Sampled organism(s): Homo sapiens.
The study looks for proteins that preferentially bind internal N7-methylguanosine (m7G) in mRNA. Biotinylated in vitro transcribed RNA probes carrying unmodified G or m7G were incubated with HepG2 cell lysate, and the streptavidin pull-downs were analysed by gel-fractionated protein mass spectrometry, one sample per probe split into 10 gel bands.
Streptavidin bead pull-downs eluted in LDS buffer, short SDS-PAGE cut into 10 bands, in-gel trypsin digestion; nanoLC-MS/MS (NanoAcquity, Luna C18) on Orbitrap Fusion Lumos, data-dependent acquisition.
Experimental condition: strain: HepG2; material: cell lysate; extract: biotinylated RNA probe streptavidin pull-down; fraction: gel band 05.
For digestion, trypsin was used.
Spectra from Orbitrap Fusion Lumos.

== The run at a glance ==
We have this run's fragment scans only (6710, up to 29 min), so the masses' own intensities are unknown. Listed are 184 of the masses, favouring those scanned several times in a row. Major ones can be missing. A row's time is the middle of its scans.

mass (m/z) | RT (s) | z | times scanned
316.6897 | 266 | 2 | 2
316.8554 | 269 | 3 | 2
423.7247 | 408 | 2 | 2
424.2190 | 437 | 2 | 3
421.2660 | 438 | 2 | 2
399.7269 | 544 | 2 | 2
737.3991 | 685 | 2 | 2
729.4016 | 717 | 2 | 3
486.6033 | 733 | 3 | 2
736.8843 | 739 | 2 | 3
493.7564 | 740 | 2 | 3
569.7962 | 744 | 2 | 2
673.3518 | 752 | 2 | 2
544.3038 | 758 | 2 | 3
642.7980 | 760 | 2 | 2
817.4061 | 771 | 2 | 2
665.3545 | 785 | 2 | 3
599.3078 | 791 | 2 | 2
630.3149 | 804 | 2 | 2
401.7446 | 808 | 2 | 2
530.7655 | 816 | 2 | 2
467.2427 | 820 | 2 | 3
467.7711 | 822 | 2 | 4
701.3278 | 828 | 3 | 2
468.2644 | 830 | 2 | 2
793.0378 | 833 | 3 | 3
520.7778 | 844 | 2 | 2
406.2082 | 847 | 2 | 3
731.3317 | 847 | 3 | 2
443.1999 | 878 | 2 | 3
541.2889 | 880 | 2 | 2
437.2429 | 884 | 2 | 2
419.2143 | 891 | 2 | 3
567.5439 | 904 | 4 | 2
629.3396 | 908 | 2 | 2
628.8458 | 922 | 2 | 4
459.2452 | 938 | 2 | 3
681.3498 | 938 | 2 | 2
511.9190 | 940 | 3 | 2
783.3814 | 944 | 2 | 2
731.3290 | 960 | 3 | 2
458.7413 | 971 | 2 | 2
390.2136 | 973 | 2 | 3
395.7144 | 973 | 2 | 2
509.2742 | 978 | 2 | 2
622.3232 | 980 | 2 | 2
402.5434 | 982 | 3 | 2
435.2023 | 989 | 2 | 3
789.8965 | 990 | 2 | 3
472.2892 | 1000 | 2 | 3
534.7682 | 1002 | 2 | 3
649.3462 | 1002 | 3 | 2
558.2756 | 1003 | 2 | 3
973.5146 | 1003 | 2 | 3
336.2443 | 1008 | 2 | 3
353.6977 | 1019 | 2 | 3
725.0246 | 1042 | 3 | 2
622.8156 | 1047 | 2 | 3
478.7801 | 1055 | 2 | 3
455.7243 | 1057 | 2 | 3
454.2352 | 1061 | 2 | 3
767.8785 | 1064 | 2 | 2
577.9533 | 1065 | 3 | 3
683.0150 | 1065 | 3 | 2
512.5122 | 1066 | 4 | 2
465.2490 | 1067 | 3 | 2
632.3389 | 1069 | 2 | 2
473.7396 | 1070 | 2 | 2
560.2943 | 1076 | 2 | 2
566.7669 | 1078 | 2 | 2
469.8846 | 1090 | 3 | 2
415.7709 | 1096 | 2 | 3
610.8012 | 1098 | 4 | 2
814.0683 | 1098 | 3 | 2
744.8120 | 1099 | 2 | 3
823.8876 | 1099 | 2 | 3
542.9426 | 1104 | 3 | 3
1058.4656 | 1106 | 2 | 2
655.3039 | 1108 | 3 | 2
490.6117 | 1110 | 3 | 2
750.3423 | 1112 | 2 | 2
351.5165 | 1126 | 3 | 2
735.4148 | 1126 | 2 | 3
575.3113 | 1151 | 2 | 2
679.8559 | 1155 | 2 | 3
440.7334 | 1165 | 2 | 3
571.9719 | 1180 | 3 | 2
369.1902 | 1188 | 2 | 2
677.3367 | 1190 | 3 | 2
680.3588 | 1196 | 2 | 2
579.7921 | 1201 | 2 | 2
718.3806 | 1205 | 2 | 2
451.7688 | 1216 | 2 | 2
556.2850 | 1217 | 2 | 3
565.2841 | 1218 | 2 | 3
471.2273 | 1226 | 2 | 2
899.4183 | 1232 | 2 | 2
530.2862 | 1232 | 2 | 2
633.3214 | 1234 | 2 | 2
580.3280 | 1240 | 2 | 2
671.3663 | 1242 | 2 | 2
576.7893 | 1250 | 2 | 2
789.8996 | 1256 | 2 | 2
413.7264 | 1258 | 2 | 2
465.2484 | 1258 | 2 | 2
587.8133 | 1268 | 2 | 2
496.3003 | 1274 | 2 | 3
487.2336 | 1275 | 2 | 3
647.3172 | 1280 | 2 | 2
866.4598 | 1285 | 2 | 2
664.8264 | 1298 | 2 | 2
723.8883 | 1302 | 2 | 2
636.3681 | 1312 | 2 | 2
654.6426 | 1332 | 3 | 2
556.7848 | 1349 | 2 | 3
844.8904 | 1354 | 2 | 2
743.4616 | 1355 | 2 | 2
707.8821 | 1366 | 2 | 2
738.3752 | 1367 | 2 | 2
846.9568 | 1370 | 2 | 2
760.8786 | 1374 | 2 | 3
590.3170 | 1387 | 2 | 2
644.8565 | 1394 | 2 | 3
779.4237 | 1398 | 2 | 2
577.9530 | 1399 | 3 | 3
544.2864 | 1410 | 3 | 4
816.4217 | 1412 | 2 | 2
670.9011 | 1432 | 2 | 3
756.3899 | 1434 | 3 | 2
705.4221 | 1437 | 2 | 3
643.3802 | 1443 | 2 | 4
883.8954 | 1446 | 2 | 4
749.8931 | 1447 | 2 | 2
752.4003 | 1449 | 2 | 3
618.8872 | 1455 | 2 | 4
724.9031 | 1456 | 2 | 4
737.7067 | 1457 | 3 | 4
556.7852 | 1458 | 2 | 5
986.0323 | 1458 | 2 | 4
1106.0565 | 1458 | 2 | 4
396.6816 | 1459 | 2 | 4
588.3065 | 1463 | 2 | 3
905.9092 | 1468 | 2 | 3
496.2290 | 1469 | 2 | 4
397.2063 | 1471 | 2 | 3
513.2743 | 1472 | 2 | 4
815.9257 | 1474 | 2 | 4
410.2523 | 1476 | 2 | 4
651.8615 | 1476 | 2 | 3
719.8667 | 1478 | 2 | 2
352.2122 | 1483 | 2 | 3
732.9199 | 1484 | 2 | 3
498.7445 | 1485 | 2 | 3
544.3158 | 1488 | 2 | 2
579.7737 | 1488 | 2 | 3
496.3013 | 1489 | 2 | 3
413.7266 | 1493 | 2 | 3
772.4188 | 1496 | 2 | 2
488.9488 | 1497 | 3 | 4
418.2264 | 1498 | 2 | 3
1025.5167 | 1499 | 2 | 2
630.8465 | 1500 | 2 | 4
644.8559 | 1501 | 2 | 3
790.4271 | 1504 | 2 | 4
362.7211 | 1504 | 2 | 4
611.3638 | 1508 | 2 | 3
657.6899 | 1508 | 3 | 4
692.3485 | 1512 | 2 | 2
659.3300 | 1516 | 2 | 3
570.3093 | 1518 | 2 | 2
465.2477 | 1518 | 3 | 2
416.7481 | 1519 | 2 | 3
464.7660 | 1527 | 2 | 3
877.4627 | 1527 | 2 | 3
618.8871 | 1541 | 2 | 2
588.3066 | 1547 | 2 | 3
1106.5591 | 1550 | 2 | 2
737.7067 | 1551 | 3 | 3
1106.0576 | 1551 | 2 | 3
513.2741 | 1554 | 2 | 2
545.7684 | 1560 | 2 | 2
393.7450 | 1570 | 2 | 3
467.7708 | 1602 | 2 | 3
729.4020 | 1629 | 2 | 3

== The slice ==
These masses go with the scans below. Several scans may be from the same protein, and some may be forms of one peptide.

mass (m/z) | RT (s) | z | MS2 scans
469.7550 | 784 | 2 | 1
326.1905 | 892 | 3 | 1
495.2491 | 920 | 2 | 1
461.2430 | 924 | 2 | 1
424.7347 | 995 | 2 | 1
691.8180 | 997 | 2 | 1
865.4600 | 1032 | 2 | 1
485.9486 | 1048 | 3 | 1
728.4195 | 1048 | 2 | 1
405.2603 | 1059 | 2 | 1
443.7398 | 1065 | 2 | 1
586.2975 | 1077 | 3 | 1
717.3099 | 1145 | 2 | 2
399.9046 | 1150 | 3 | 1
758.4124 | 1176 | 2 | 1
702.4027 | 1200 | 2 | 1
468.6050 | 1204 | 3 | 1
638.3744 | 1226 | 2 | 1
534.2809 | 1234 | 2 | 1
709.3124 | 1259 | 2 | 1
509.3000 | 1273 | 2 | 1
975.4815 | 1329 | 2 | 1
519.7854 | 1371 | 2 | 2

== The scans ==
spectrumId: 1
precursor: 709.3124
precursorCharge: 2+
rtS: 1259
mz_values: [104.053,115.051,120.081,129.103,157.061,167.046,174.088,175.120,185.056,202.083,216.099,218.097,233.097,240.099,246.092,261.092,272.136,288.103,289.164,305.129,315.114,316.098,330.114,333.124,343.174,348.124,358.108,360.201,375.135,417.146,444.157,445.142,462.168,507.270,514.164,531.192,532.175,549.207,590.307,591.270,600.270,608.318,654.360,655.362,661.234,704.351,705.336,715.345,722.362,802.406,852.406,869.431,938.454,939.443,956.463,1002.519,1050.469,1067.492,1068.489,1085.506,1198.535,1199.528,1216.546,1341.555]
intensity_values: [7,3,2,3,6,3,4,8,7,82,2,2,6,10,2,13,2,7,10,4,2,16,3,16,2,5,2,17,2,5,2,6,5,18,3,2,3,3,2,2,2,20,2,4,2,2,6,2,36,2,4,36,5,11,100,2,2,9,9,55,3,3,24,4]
Ion assignments: {"175.120": "y1 +R", "289.164": "y2 +N", "360.201": "y3 +A", "507.270": "y4 +F", "608.318": "y5 +T", "722.362": "y6 +N", "869.431": "y7 +F", "956.463": "y8 +S", "1085.506": "y9 +E", "1216.546": "y10 +M", "202.083": "b2 +SN", "333.124": "b3 +M", "462.168": "b4 +E", "272.136": "y2-17", "343.174": "y3-17", "590.307": "y5-18", "704.351": "y6-18", "705.336": "y6-17", "852.406": "y7-17", "938.454": "y8-18", "939.443": "y8-17", "1067.492": "y9-18", "1068.489": "y9-17", "1198.535": "y10-18", "1199.528": "y10-17", "600.270": "y10-17^2", "185.056": "b2-17", "315.114": "b3-18", "316.098": "b3-17", "444.157": "b4-18", "445.142": "b4-17", "531.192": "b5-18", "532.175": "b5-17", "174.088": "a2", "305.129": "a3", "216.099": "internal NT", "218.097": "internal NM-28", "233.097": "internal ME-28", "246.092": "internal NM", "261.092": "internal ME", "330.114": "internal MES-18", "348.124": "internal MES", "375.135": "internal NME", "104.053": "imm(M)", "120.081": "imm(F)"}
Candidate: SNMESFNTFANR
Confidence: near certain, 99%
Also possible: -
Protein: TATA box-binding protein-associated factor RNA polymerase I subunit A (TAF1A, Q15573)

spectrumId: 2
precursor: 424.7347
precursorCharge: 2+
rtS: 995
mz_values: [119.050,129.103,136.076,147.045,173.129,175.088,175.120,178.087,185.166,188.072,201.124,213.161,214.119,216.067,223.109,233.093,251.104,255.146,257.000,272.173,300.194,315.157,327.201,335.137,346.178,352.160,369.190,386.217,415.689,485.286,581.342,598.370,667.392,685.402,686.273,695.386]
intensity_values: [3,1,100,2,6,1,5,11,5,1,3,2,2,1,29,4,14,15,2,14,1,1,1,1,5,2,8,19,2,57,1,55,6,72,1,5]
Ion assignments: {"175.120": "y1 +R", "272.173": "y2 +P", "386.217": "y3 +N", "485.286": "y4 +V", "598.370": "y5 +I", "685.402": "y6 +S", "251.104": "b2 +YS", "255.146": "y2-17", "369.190": "y3-17", "581.342": "y5-17", "667.392": "y6-18", "233.093": "b2-18", "346.178": "b3-18", "223.109": "a2", "173.129": "internal SI-28", "185.166": "internal IV-28", "201.124": "internal SI", "213.161": "internal IV", "214.119": "internal VN", "300.194": "internal SIV", "136.076": "imm(Y)"}
Candidate: YSIVNPR
Confidence: near certain, 99%
Also possible: -
Protein: TATA box-binding protein-associated factor RNA polymerase I subunit A (TAF1A, Q15573)

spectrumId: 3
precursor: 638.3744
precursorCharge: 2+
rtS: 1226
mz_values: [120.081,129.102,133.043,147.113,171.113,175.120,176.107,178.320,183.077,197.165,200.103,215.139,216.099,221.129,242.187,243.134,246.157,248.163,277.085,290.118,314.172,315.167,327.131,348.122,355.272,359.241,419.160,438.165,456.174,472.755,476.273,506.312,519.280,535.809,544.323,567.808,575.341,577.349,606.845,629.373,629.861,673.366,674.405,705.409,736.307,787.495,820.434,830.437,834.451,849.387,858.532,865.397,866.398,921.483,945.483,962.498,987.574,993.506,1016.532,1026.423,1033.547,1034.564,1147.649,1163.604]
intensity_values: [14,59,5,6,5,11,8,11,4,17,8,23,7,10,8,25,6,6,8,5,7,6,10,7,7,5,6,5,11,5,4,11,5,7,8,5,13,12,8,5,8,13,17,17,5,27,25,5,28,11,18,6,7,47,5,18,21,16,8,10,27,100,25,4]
Ion assignments: {"175.120": "y1 +R", "246.157": "y2 +A", "544.323": "y5 +QAV", "673.366": "y6 +E", "820.434": "y7 +F", "921.483": "y8 +T", "1034.564": "y9 +L", "1147.649": "y10 +I", "242.187": "b2 +KI", "355.272": "b3 +L", "629.373": "parent-18^2", "629.861": "parent-17^2", "120.081": "imm(F)"}
Candidate: KILTFEQAVAR
Confidence: near certain, 99%
Also possible: -
Protein: TATA box-binding protein-associated factor RNA polymerase I subunit D (TAF1D, Q9H5J8)
Likely interfering peptide: AAM(ox)EALVVEVTK/2 at m/z 638.84, with y1 147.113, y2 248.163, b3 290.118, b4 419.160, y4 476.273, y5 575.341, y7 787.495, y8 858.532, y9 987.574

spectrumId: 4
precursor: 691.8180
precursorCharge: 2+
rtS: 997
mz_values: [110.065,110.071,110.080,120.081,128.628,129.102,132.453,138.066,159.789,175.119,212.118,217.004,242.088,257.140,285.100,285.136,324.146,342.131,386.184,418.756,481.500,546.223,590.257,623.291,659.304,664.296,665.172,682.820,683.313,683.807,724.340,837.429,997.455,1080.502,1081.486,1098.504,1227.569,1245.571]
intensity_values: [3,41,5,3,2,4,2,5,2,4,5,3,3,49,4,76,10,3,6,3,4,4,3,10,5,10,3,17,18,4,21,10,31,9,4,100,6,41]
Ion assignments: {"175.119": "y1 +R", "623.291": "y5", "724.340": "y6 +T", "837.429": "y7 +L", "997.455": "y8 +C(cam)", "1098.504": "y9 +T", "1245.571": "y10 +F", "285.136": "b2 +HF", "386.184": "b3 +T", "659.304": "b5 +C(cam)L", "1080.502": "y9-18", "1081.486": "y9-17", "1227.569": "y10-18", "257.140": "a2", "682.820": "parent-18^2", "110.071": "imm(H)", "120.081": "imm(F)"}
Candidate: HFTC(cam)LTYNNGR
Confidence: near certain, 99%
Also possible: -
Protein: DNA-directed RNA polymerase I subunit RPA49 (POLR1E, Q9GZS1)

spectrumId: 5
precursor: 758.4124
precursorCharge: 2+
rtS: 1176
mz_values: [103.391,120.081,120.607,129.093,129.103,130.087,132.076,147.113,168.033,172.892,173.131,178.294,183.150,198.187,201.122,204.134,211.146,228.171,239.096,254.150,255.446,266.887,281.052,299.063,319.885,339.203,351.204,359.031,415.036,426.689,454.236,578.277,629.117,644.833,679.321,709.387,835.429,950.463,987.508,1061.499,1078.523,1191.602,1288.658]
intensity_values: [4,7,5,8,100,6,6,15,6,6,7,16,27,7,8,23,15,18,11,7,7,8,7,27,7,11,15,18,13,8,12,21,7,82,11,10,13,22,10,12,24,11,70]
Ion assignments: {"147.113": "y1 +K", "204.134": "y2 +G", "351.204": "y3 +F", "835.429": "y7", "950.463": "y8 +D", "1078.523": "y9 +Q", "1191.602": "y10 +L", "1288.658": "y11 +P", "644.833": "y11^2", "228.171": "b2 +VK", "129.103": "y1-18", "130.087": "y1-17", "1061.499": "y9-17", "211.146": "b2-17", "339.203": "internal PLQ", "120.081": "imm(F)"}
Candidate: VKPLQDQNELFGK
Confidence: near certain, 99%
Also possible: -
Protein: Splicing factor 3A subunit 3 (SF3A3, Q12874)

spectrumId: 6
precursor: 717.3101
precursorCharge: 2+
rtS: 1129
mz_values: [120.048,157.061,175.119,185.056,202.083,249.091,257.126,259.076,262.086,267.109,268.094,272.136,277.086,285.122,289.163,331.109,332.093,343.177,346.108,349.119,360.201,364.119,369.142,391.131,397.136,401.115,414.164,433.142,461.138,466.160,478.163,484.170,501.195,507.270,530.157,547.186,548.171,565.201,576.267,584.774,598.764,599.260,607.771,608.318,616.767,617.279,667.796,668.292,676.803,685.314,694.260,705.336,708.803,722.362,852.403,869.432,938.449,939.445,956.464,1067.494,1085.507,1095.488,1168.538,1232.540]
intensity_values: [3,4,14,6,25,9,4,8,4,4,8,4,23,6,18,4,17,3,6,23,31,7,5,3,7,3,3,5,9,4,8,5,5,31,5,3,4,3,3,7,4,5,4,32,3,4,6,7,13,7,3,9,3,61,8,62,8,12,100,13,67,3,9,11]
Relative to scan 1, the neutral mass is about 16.00 Da heavier. The peaks in common include that scan's y2, y3, y4, y5, y6, y7, y8 and y9. Moved by the same mass: scan 1's b3 to 349.119, b4 to 478.163, y10 to 1232.540.
Ion assignments: {"175.119": "y1 +R", "289.163": "y2 +N", "360.201": "y3 +A", "507.270": "y4 +F", "608.318": "y5 +T", "722.362": "y6 +N", "869.432": "y7 +F", "956.464": "y8 +S", "1085.507": "y9 +E", "1232.540": "y10 +M(ox)", "202.083": "b2 +SN", "349.119": "b3 +M(ox)", "478.163": "b4 +E", "565.201": "b5 +S", "272.136": "y2-17", "343.177": "y3-17", "705.336": "y6-17", "852.403": "y7-17", "938.449": "y8-18", "939.445": "y8-17", "1067.494": "y9-18", "1168.538": "y10-64", "607.771": "y10-18^2", "185.056": "b2-17", "285.122": "b3-64", "331.109": "b3-18", "332.093": "b3-17", "414.164": "b4-64", "461.138": "b4-17", "501.195": "b5-64", "547.186": "b5-18", "548.171": "b5-17", "694.260": "b6-18", "685.314": "parent-64^2", "708.803": "parent-17^2", "249.091": "internal M(ox)E-28", "259.076": "internal M(ox)E-18", "262.086": "internal NM(ox)", "277.086": "internal M(ox)E", "346.108": "internal M(ox)ES-18", "364.119": "internal M(ox)ES", "391.131": "internal NM(ox)E"}
Candidate: SNM(ox)ESFNTFANR
Confidence: near certain, 99%
Also possible: -
Protein: TATA box-binding protein-associated factor RNA polymerase I subunit A (TAF1A, Q15573)

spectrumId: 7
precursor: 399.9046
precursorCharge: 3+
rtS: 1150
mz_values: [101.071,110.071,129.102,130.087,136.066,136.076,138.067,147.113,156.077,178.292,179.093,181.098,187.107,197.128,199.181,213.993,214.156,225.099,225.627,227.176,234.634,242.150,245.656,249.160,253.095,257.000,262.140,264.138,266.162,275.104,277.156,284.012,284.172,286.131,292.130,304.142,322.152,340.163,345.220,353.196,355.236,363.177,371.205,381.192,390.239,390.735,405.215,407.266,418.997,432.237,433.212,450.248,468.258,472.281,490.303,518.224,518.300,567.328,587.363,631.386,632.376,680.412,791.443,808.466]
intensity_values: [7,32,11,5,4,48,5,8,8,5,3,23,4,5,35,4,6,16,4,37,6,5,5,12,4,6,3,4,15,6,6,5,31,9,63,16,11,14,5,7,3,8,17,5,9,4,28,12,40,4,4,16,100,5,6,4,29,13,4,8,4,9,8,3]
Ion assignments: {"147.113": "y1 +K", "284.172": "y2 +H", "371.205": "y3 +S", "468.258": "y4 +P", "234.634": "y4^2", "567.328": "y5 +V", "680.412": "y6 +I", "808.466": "y7 +Q", "227.176": "b2 +IL", "390.239": "b3 +Y", "518.300": "b4 +Q", "631.386": "b5 +I", "129.102": "y1-18", "130.087": "y1-17", "266.162": "y2-18", "353.196": "y3-18", "450.248": "y4-18", "225.627": "y4-18^2", "791.443": "y7-17", "199.181": "a2", "490.303": "a4", "197.128": "internal VP", "214.156": "internal QI-28", "225.099": "internal SH", "242.150": "internal QI", "249.160": "internal LY-28", "264.138": "internal YQ-28", "277.156": "internal LY", "292.130": "internal YQ", "304.142": "internal PSH-18", "322.152": "internal PSH", "405.215": "internal LYQ", "101.071": "imm(Q)", "110.071": "imm(H)", "136.076": "imm(Y)"}
Candidate: ILYQIVPSHK
Confidence: near certain, 99%
Also possible: -
Protein: TATA box-binding protein-associated factor RNA polymerase I subunit A (TAF1A, Q15573)

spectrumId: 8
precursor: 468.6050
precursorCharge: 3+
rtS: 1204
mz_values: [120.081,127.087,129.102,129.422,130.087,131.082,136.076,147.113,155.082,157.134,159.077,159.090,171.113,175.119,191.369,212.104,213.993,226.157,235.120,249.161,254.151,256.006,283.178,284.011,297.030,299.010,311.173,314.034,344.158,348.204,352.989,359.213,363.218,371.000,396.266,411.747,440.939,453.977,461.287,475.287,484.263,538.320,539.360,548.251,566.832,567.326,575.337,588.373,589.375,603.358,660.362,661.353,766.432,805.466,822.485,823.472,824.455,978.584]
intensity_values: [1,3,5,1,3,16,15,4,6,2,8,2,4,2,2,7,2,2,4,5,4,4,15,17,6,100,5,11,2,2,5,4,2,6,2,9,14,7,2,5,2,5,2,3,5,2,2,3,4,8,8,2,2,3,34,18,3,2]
Ion assignments: {"147.113": "y1 +K", "475.287": "y4 +INT", "588.373": "y5 +I", "363.218": "y6^2 +H", "822.485": "y7 +P", "411.747": "y7^2", "461.287": "y8^2 +V", "978.584": "y9 +G", "538.320": "y10^2 +P", "566.832": "y11^2 +G", "159.077": "b2 +SA", "129.102": "y1-18", "130.087": "y1-17", "805.466": "y7-17", "254.151": "b3-18", "311.173": "b4-18", "131.082": "a2", "212.104": "internal GPG", "348.204": "internal PHI"}
Candidate: SALGPGVPHIINTK
Confidence: near certain, 99%
Also possible: -
Protein: DNA-directed RNA polymerase I subunit RPA49 (POLR1E, Q9GZS1)

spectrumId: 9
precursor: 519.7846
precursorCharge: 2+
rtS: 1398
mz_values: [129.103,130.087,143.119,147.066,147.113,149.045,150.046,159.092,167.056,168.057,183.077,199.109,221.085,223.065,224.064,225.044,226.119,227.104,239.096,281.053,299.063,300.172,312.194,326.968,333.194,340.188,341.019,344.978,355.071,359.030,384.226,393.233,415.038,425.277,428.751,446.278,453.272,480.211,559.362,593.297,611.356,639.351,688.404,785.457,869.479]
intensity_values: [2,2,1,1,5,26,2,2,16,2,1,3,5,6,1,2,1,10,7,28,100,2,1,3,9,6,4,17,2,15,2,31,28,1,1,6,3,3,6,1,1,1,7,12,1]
Ion assignments: {"147.113": "y1 +K", "333.194": "y2 +W", "446.278": "y3 +I", "559.362": "y4 +I", "688.404": "y5 +E", "785.457": "y6 +P", "393.233": "y6^2", "428.751": "y7^2 +A", "183.077": "b2 +(pyro)-QA", "480.211": "b5 +APE", "593.297": "b6 +I", "129.103": "y1-18", "130.087": "y1-17", "384.226": "y6-18^2", "226.119": "a3", "340.188": "internal PEI", "453.272": "internal PEII", "639.351": "internal PEIIW", "159.092": "imm(W)"}
Candidate: (pyro)-QAAPEIIWK
Confidence: near certain, 99%
Also possible: -
Protein: TATA box-binding protein-associated factor RNA polymerase I subunit A (TAF1A, Q15573)

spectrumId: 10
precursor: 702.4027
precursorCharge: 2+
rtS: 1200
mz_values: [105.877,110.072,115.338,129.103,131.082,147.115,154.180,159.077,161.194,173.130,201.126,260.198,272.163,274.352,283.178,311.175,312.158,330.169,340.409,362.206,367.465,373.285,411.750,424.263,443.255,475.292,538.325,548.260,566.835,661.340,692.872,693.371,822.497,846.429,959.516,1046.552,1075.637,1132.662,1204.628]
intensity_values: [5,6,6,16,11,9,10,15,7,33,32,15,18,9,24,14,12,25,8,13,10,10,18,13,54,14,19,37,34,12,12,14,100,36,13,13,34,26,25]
Same neutral mass as scan 8, at another charge and at about the same time. The peaks in common include scan 8's b2, y1, y4, y7, y7^2, y10^2 and y11^2.
Ion assignments: {"147.115": "y1 +K", "362.206": "y3 +NT", "475.292": "y4 +I", "822.497": "y7 +PHI", "411.750": "y7^2", "1075.637": "y10 +PGV", "538.325": "y10^2", "1132.662": "y11 +G", "566.835": "y11^2", "159.077": "b2 +SA", "272.163": "b3 +L", "129.103": "y1-18", "311.175": "b4-18", "131.082": "a2", "110.072": "imm(H)"}
Candidate: SALGPGVPHIINTK
Confidence: near certain, 99%
Also possible: -
Protein: DNA-directed RNA polymerase I subunit RPA49 (POLR1E, Q9GZS1)

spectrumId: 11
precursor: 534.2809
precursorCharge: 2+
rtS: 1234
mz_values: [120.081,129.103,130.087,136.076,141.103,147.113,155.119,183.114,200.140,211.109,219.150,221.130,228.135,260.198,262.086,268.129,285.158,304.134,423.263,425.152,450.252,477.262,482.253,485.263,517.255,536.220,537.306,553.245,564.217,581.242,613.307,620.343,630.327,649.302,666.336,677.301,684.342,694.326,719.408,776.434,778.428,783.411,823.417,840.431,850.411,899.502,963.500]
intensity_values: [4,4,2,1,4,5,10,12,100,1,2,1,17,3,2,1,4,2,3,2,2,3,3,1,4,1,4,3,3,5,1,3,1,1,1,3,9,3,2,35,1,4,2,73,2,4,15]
Ion assignments: {"147.113": "y1 +K", "260.198": "y2 +L", "423.263": "y3 +Y", "537.306": "y4 +N", "684.342": "y5 +M(ox)", "783.411": "y6 +V", "840.431": "y7 +G", "477.262": "y8^2 +I", "228.135": "b2 +NI", "285.158": "b3 +G", "129.103": "y1-18", "130.087": "y1-17", "620.343": "y5-64", "719.408": "y6-64", "776.434": "y7-64", "211.109": "b2-17", "268.129": "b3-17", "200.140": "a2", "262.086": "internal M(ox)N", "304.134": "internal GVM(ox)", "425.152": "internal M(ox)NY", "136.076": "imm(Y)"}
Candidate: NIGVM(ox)NYLK
Confidence: near certain, 99%
Also possible: -
Protein: TATA box-binding protein-associated factor RNA polymerase I subunit A (TAF1A, Q15573)

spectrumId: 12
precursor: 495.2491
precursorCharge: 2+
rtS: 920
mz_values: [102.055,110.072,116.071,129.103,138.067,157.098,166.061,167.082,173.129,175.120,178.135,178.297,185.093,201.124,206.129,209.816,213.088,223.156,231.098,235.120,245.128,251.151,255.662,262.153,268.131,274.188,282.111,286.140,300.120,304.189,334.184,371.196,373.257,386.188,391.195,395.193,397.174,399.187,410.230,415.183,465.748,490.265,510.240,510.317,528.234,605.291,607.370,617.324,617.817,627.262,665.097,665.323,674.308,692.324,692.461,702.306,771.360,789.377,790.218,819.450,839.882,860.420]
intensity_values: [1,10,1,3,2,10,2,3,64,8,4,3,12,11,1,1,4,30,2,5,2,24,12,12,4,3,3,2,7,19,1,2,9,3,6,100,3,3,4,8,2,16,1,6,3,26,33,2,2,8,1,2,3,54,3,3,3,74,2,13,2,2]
Ion assignments: {"175.120": "y1 +R", "262.153": "y2 +S", "391.195": "y3 +E", "490.265": "y4 +V", "605.291": "y5 +D", "692.324": "y6 +S", "789.377": "y7 +P", "395.193": "y7^2", "201.124": "b2 +SL", "245.128": "y2-17", "674.308": "y6-18", "771.360": "y7-18", "386.188": "y7-18^2", "173.129": "a2", "157.098": "internal PS-28", "167.082": "internal PS-18", "185.093": "internal PS", "282.111": "internal PSD-18", "300.120": "internal PSD", "399.187": "internal PSDV", "528.234": "internal PSDVE", "102.055": "imm(E)"}
Candidate: SLPSDVESR
Confidence: near certain, 99%
Also possible: -
Protein: DNA-directed RNA polymerase I subunit RPA49 (POLR1E, Q9GZS1)

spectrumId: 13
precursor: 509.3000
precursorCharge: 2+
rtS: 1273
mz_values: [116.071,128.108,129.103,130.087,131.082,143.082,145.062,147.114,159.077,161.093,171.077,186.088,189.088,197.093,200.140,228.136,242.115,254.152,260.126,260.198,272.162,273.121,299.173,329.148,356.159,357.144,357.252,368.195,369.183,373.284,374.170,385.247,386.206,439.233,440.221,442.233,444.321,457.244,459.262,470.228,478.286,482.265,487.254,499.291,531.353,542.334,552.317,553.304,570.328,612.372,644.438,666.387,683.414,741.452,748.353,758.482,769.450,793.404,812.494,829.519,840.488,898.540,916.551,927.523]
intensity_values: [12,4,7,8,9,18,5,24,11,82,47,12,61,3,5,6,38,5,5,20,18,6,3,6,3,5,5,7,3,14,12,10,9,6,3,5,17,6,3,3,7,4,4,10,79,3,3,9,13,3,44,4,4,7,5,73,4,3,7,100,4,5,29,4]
Ion assignments: {"147.114": "y1 +K", "260.198": "y2 +I", "373.284": "y3 +L", "444.321": "y4 +A", "531.353": "y5 +S", "644.438": "y6 +I", "758.482": "y7 +N", "829.519": "y8 +A", "916.551": "y9 +S", "189.088": "b2 +TS", "260.126": "b3 +A", "374.170": "b4 +N", "487.254": "b5 +I", "129.103": "y1-18", "130.087": "y1-17", "741.452": "y7-17", "812.494": "y8-17", "898.540": "y9-18", "171.077": "b2-18", "242.115": "b3-18", "356.159": "b4-18", "357.144": "b4-17", "470.228": "b5-17", "161.093": "a2", "459.262": "a5", "131.082": "internal SA-28", "159.077": "internal SA", "186.088": "internal AN", "200.140": "internal NI-28", "228.136": "internal NI", "254.152": "internal ISA-18", "272.162": "internal ISA", "273.121": "internal SAN", "299.173": "internal ANI", "385.247": "internal ISAL", "386.206": "internal SANI"}
Candidate: TSANISALIK
Confidence: near certain, 99%
Also possible: -
Protein: TATA box-binding protein-associated factor RNA polymerase I subunit A (TAF1A, Q15573)

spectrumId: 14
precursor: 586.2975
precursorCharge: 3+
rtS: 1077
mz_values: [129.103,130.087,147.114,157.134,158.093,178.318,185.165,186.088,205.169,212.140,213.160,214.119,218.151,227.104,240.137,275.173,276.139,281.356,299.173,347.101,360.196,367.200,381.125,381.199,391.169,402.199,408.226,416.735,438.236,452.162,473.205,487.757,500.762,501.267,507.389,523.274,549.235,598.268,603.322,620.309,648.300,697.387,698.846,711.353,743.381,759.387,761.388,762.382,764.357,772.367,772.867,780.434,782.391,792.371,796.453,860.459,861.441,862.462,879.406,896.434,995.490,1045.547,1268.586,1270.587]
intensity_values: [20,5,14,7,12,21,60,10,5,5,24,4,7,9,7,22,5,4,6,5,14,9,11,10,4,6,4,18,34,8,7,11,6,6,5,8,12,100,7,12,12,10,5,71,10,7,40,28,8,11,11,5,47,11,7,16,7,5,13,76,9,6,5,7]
Ion assignments: none
Candidate: no confident match
Some peaks fit a peptide that may have been co-isolated: LVM(ox)KDSAVNAIC(cam)YGAK/3 at m/z 585.96, with y1 147.114, b2 213.160, y2 218.151, y3 275.173, b3 360.196, y4 438.236, y5 598.268, y6 711.353, b7 761.388, y7 782.391, b8 860.459, y8 896.434, y12 1268.586

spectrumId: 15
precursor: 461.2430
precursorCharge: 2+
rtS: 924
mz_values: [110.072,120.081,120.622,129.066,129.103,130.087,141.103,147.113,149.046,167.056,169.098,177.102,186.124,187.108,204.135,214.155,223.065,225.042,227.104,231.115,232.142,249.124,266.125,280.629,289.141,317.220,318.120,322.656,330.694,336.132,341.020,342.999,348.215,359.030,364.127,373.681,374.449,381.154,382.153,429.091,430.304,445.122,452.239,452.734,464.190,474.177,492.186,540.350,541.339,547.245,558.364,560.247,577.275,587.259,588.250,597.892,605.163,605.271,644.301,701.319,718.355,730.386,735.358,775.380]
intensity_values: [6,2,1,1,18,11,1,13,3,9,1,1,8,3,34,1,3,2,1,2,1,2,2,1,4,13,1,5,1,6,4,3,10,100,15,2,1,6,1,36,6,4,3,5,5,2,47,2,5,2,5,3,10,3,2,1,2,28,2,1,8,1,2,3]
Ion assignments: {"147.113": "y1 +K", "204.135": "y2 +G", "317.220": "y3 +L", "430.304": "y4 +I", "558.364": "y5 +Q", "348.215": "y6^2 +H", "364.127": "b3 +(pyro)-QDH", "492.186": "b4 +Q", "605.271": "b5 +I", "718.355": "b6 +L", "775.380": "b7 +G", "129.103": "y1-18", "130.087": "y1-17", "186.124": "y2-18", "187.108": "y2-17", "541.339": "y5-17", "474.177": "b4-18", "587.259": "b5-18", "588.250": "b5-17", "336.132": "a3", "464.190": "a4", "577.275": "a5", "452.239": "parent-18^2", "452.734": "parent-17^2", "266.125": "internal HQ", "381.154": "internal DHQ", "110.072": "imm(H)"}
Candidate: (pyro)-QDHQILGK
Confidence: near certain, 99%
Also possible: -
Protein: TATA box-binding protein-associated factor RNA polymerase I subunit A (TAF1A, Q15573)

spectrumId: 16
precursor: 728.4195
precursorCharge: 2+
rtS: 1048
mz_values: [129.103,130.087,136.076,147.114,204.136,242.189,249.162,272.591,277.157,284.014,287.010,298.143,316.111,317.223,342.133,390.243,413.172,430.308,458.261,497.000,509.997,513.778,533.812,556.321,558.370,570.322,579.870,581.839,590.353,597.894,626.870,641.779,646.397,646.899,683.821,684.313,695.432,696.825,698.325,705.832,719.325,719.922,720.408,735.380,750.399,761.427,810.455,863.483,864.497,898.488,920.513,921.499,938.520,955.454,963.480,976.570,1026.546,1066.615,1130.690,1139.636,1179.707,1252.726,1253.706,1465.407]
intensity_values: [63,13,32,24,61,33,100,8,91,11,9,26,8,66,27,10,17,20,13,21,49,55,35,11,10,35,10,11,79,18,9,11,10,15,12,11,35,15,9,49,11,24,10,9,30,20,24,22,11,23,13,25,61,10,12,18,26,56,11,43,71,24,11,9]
Compared with scan 15, the neutral mass is about 534.35 Da heavier. The peaks in common include that scan's y1, y2, y3, y4 and y5. Moved by the same mass: scan 15's b3 to 898.488 (b7 here), b4 to 1026.546 (b8 here), b5 to 1139.636 (b9 here), b6 to 1252.726 (b10 here).
Ion assignments: {"147.114": "y1 +K", "204.136": "y2 +G", "317.223": "y3 +L", "430.308": "y4 +I", "558.370": "y5 +Q", "695.432": "y6 +H", "810.455": "y7 +D", "938.520": "y8 +Q", "1066.615": "y9 +K", "533.812": "y9^2", "1179.707": "y10 +L", "590.353": "y10^2", "646.899": "y11^2 +I", "277.157": "b2 +YI", "390.243": "b3 +L", "646.397": "b5 +KQ", "761.427": "b6 +D", "898.488": "b7 +H", "1026.546": "b8 +Q", "513.778": "b8^2", "1139.636": "b9 +I", "570.322": "b9^2", "1252.726": "b10 +L", "626.870": "b10^2", "129.103": "y1-18", "130.087": "y1-17", "920.513": "y8-18", "921.499": "y8-17", "581.839": "y10-17^2", "249.162": "a2", "719.922": "parent-17^2", "242.189": "internal LK", "136.076": "imm(Y)"}
Candidate: YILKQDHQILGK
Confidence: near certain, 99%
Also possible: -
Protein: TATA box-binding protein-associated factor RNA polymerase I subunit A (TAF1A, Q15573)

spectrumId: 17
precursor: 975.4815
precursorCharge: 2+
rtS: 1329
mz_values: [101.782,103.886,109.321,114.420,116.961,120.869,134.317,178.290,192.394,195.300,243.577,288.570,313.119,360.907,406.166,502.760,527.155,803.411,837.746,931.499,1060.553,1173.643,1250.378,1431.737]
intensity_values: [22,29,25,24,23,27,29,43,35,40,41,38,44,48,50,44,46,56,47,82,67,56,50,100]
Ion assignments: {"803.411": "y7", "931.499": "y8 +K", "1060.553": "y9 +E", "1173.643": "y10 +L", "1431.737": "y12 +EE", "406.166": "b4"}
Candidate: SGFNLEELEKNNAQ(deam)SIR
Confidence: toss-up, 45%
Also possible: SGFNLEELEKN(deam)NAQSIR, long shot, 20%; SGFNLEELEKNN(deam)AQSIR, long shot, 20%; other, long shot, 15%
The site of the modification is ambiguous.
Protein: Guanine nucleotide-binding protein-like 3 (GNL3, Q9BVP2)

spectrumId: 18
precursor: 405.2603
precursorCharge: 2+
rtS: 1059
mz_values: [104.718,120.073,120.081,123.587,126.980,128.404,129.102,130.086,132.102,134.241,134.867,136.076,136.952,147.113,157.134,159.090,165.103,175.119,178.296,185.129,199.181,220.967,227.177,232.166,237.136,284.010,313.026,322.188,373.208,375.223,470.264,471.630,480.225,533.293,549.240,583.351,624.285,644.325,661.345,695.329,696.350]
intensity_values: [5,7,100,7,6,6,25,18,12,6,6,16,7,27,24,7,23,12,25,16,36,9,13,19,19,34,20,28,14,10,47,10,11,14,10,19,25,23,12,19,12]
Ion assignments: {"147.113": "y1 +K", "373.208": "y3 +PE", "470.264": "y4 +P", "583.351": "y5 +L", "227.177": "b2 +II", "129.102": "y1-18", "130.086": "y1-17", "199.181": "a2"}
Candidate: IILPPEK
Confidence: likely, 70%
Also possible: other, long shot, 30%
Protein: Elongation factor Tu, mitochondrial (TUFM, P49411), if the peptide is right

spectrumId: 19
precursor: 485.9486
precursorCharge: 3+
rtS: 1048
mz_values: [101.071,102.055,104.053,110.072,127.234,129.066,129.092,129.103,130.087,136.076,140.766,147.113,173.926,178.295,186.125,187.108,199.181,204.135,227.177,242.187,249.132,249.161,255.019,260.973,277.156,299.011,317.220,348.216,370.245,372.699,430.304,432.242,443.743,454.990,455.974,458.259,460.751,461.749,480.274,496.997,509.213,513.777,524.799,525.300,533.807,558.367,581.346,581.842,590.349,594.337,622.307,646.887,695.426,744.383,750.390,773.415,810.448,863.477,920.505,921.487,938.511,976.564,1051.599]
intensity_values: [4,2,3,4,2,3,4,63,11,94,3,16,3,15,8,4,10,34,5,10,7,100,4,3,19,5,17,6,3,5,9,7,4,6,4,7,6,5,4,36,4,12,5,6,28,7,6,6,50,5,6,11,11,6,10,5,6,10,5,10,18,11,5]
The same neutral mass as scan 16, in a different charge state and at about the same time. The peaks in common include scan 16's y4, y5, y6, y7, y8, y9^2, y10^2 and y11^2.
Ion assignments: {"147.113": "y1 +K", "204.135": "y2 +G", "317.220": "y3 +L", "430.304": "y4 +I", "558.367": "y5 +Q", "695.426": "y6 +H", "348.216": "y6^2", "810.448": "y7 +D", "938.511": "y8 +Q", "533.807": "y9^2 +K", "590.349": "y10^2 +L", "646.887": "y11^2 +I", "277.156": "b2 +YI", "513.777": "b8^2", "129.103": "y1-18", "130.087": "y1-17", "186.125": "y2-18", "187.108": "y2-17", "920.505": "y8-18", "921.487": "y8-17", "460.751": "y8-18^2", "524.799": "y9-18^2", "581.346": "y10-18^2", "372.699": "b6-17^2", "249.161": "a2", "480.274": "parent-17^3", "199.181": "internal IL-28", "227.177": "internal IL", "242.187": "internal LK", "370.245": "internal LKQ", "509.213": "internal QDHQ", "101.071": "imm(Q)", "110.072": "imm(H)", "136.076": "imm(Y)", "525.300": "y9-18^2 M+1"}
Candidate: YILKQDHQILGK
Confidence: near certain, 99%
Also possible: -
Protein: TATA box-binding protein-associated factor RNA polymerase I subunit A (TAF1A, Q15573)

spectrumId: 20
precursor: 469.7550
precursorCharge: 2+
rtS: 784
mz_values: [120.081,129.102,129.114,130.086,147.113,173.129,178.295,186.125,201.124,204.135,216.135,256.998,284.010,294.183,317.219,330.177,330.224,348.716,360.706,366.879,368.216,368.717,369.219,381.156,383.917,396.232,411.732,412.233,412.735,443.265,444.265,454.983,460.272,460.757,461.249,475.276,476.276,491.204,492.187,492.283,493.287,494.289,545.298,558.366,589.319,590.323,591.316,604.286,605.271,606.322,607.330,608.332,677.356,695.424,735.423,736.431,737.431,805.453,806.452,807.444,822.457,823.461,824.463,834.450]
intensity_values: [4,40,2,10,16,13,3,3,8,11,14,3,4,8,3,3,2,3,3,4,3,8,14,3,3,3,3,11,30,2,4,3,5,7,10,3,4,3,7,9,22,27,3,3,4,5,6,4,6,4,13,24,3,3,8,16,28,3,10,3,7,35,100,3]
Compared with scan 15, this peptide measures about 17.02 Da heavier. Recurring here: that scan's y1, y2, y3 and y5. Shifted by that mass: scan 15's b3 to 381.156.
Ion assignments: {"147.113": "y1 +K", "204.135": "y2 +G", "317.219": "y3 +L", "558.366": "y5 +QI", "695.424": "y6 +H", "381.156": "b3 +QDH", "129.102": "y1-18", "130.086": "y1-17", "186.125": "y2-18", "491.204": "b4-18", "492.187": "b4-17", "604.286": "b5-18", "605.271": "b5-17", "460.757": "parent-18^2", "461.249": "parent-17^2"}
Candidate: QDHQILGK
Confidence: very likely, 90%
Also possible: -
Protein: TATA box-binding protein-associated factor RNA polymerase I subunit A (TAF1A, Q15573)

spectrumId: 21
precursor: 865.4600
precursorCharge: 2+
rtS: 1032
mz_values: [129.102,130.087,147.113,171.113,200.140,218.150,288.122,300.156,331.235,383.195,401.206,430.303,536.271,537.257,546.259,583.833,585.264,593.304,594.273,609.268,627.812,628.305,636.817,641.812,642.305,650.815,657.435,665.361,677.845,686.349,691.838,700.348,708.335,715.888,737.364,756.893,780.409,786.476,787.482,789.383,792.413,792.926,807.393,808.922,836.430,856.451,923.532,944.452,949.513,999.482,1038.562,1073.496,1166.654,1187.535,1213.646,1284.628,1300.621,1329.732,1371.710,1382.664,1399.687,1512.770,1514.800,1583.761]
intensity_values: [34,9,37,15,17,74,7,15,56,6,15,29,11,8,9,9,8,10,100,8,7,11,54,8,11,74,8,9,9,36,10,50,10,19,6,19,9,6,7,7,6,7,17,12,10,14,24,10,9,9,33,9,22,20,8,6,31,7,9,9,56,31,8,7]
Ion assignments: {"147.113": "y1 +K", "218.150": "y2 +A", "331.235": "y3 +I", "430.303": "y4 +V", "657.435": "y6 +NI", "786.476": "y7 +E", "923.532": "y8 +H", "1038.562": "y9 +D", "1166.654": "y10 +K", "583.833": "y10^2", "1329.732": "y11 +Y", "665.361": "y11^2", "715.888": "y12^2 +T", "780.409": "y13^2 +E", "808.922": "y14^2 +G", "171.113": "b2 +LG", "300.156": "b3 +E", "401.206": "b4 +T", "807.393": "b7 +YKD", "944.452": "b8 +H", "1073.496": "b9 +E", "537.257": "b9^2", "1187.535": "b10 +N", "594.273": "b10^2", "1300.621": "b11 +I", "650.815": "b11^2", "1399.687": "b12 +V", "700.348": "b12^2", "1512.770": "b13 +I", "756.893": "b13^2", "792.413": "b14^2 +A", "129.102": "y1-18", "130.087": "y1-17", "200.140": "y2-18", "383.195": "b4-18", "546.259": "b5-18", "789.383": "b7-18", "585.264": "b10-18^2", "641.812": "b11-18^2", "642.305": "b11-17^2", "1382.664": "b12-17", "691.838": "b12-17^2", "856.451": "parent-18^2", "288.122": "internal GET"}
Candidate: LGETYKDHENIVIAK
Confidence: near certain, 99%
Also possible: -
Protein: Protein disulfide-isomerase (P4HB, P07237)

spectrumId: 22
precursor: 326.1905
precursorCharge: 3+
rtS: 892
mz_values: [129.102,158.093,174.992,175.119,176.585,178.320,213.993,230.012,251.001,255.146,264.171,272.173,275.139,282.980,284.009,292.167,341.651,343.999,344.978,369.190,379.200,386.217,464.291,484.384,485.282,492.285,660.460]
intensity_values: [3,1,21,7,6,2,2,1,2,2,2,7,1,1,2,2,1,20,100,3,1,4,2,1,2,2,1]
Against scan 2, this peptide measures about 128.09 Da heavier. The peaks in common include scan 2's y1, y2, y3 and y4. Moved by the same mass: scan 2's b2 to 379.200 (b3 here).
Ion assignments: {"175.119": "y1 +R", "272.173": "y2 +P", "386.217": "y3 +N", "485.282": "y4 +V", "292.167": "b2 +KY", "379.200": "b3 +S", "492.285": "b4 +I", "158.093": "y1-17", "255.146": "y2-17", "369.190": "y3-17", "275.139": "b2-17", "264.171": "a2", "464.291": "a4"}
Candidate: KYSIVNPR
Confidence: near certain, 99%
Also possible: -
Protein: TATA box-binding protein-associated factor RNA polymerase I subunit A (TAF1A, Q15573)

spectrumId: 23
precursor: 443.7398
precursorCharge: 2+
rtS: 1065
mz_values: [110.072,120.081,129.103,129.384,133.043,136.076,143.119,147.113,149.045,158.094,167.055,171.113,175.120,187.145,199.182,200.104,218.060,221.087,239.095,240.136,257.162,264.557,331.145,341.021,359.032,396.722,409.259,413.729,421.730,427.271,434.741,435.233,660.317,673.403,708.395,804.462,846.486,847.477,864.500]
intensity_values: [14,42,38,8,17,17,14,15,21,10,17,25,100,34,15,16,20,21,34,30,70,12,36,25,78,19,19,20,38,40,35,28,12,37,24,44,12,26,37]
Ion assignments: none
Candidate: unassigned

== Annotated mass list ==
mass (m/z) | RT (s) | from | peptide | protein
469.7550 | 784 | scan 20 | QDHQILGK | TAF1A
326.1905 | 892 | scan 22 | KYSIVNPR | TAF1A
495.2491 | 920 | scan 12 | SLPSDVESR | POLR1E
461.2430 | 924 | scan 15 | (pyro)-QDHQILGK | TAF1A
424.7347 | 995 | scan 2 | YSIVNPR | TAF1A
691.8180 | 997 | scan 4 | HFTC(cam)LTYNNGR | POLR1E
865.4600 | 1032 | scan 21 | LGETYKDHENIVIAK | P4HB
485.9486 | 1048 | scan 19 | YILKQDHQILGK | TAF1A
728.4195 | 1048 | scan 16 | YILKQDHQILGK | TAF1A
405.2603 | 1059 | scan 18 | IILPPEK (uncertain) | TUFM, if the peptide is right
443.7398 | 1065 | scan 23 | unknown | -
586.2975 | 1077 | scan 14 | unknown | -
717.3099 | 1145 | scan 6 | SNM(ox)ESFNTFANR | TAF1A
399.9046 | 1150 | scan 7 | ILYQIVPSHK | TAF1A
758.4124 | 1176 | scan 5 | VKPLQDQNELFGK | SF3A3
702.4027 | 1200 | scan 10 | SALGPGVPHIINTK | POLR1E
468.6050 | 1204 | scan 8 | SALGPGVPHIINTK | POLR1E
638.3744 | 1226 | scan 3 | KILTFEQAVAR | TAF1D
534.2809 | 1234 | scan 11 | NIGVM(ox)NYLK | TAF1A
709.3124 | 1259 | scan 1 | SNMESFNTFANR | TAF1A
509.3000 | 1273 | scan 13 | TSANISALIK | TAF1A
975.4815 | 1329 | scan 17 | SGFNLEELEKNNAQ(deam)SIR (site uncertain) | GNL3
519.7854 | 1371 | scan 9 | (pyro)-QAAPEIIWK | TAF1A

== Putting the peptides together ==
- Scans 1, 2, 6, 7, 9, 11, 13, 15, 16, 19, 20 and 22: 9 peptides of TATA box-binding protein-associated factor RNA polymerase I subunit A (TAF1A, Q15573). These scans cover residues 93-101, 113-124, 127-135, 222-231, 299-308, 420-431 and 442-449 of its 450 residues.
- Scans 4, 8, 10 and 12: 3 peptides of DNA-directed RNA polymerase I subunit RPA49 (POLR1E, Q9GZS1). These scans cover residues 262-270, 296-309 and 313-323 of its 419 residues.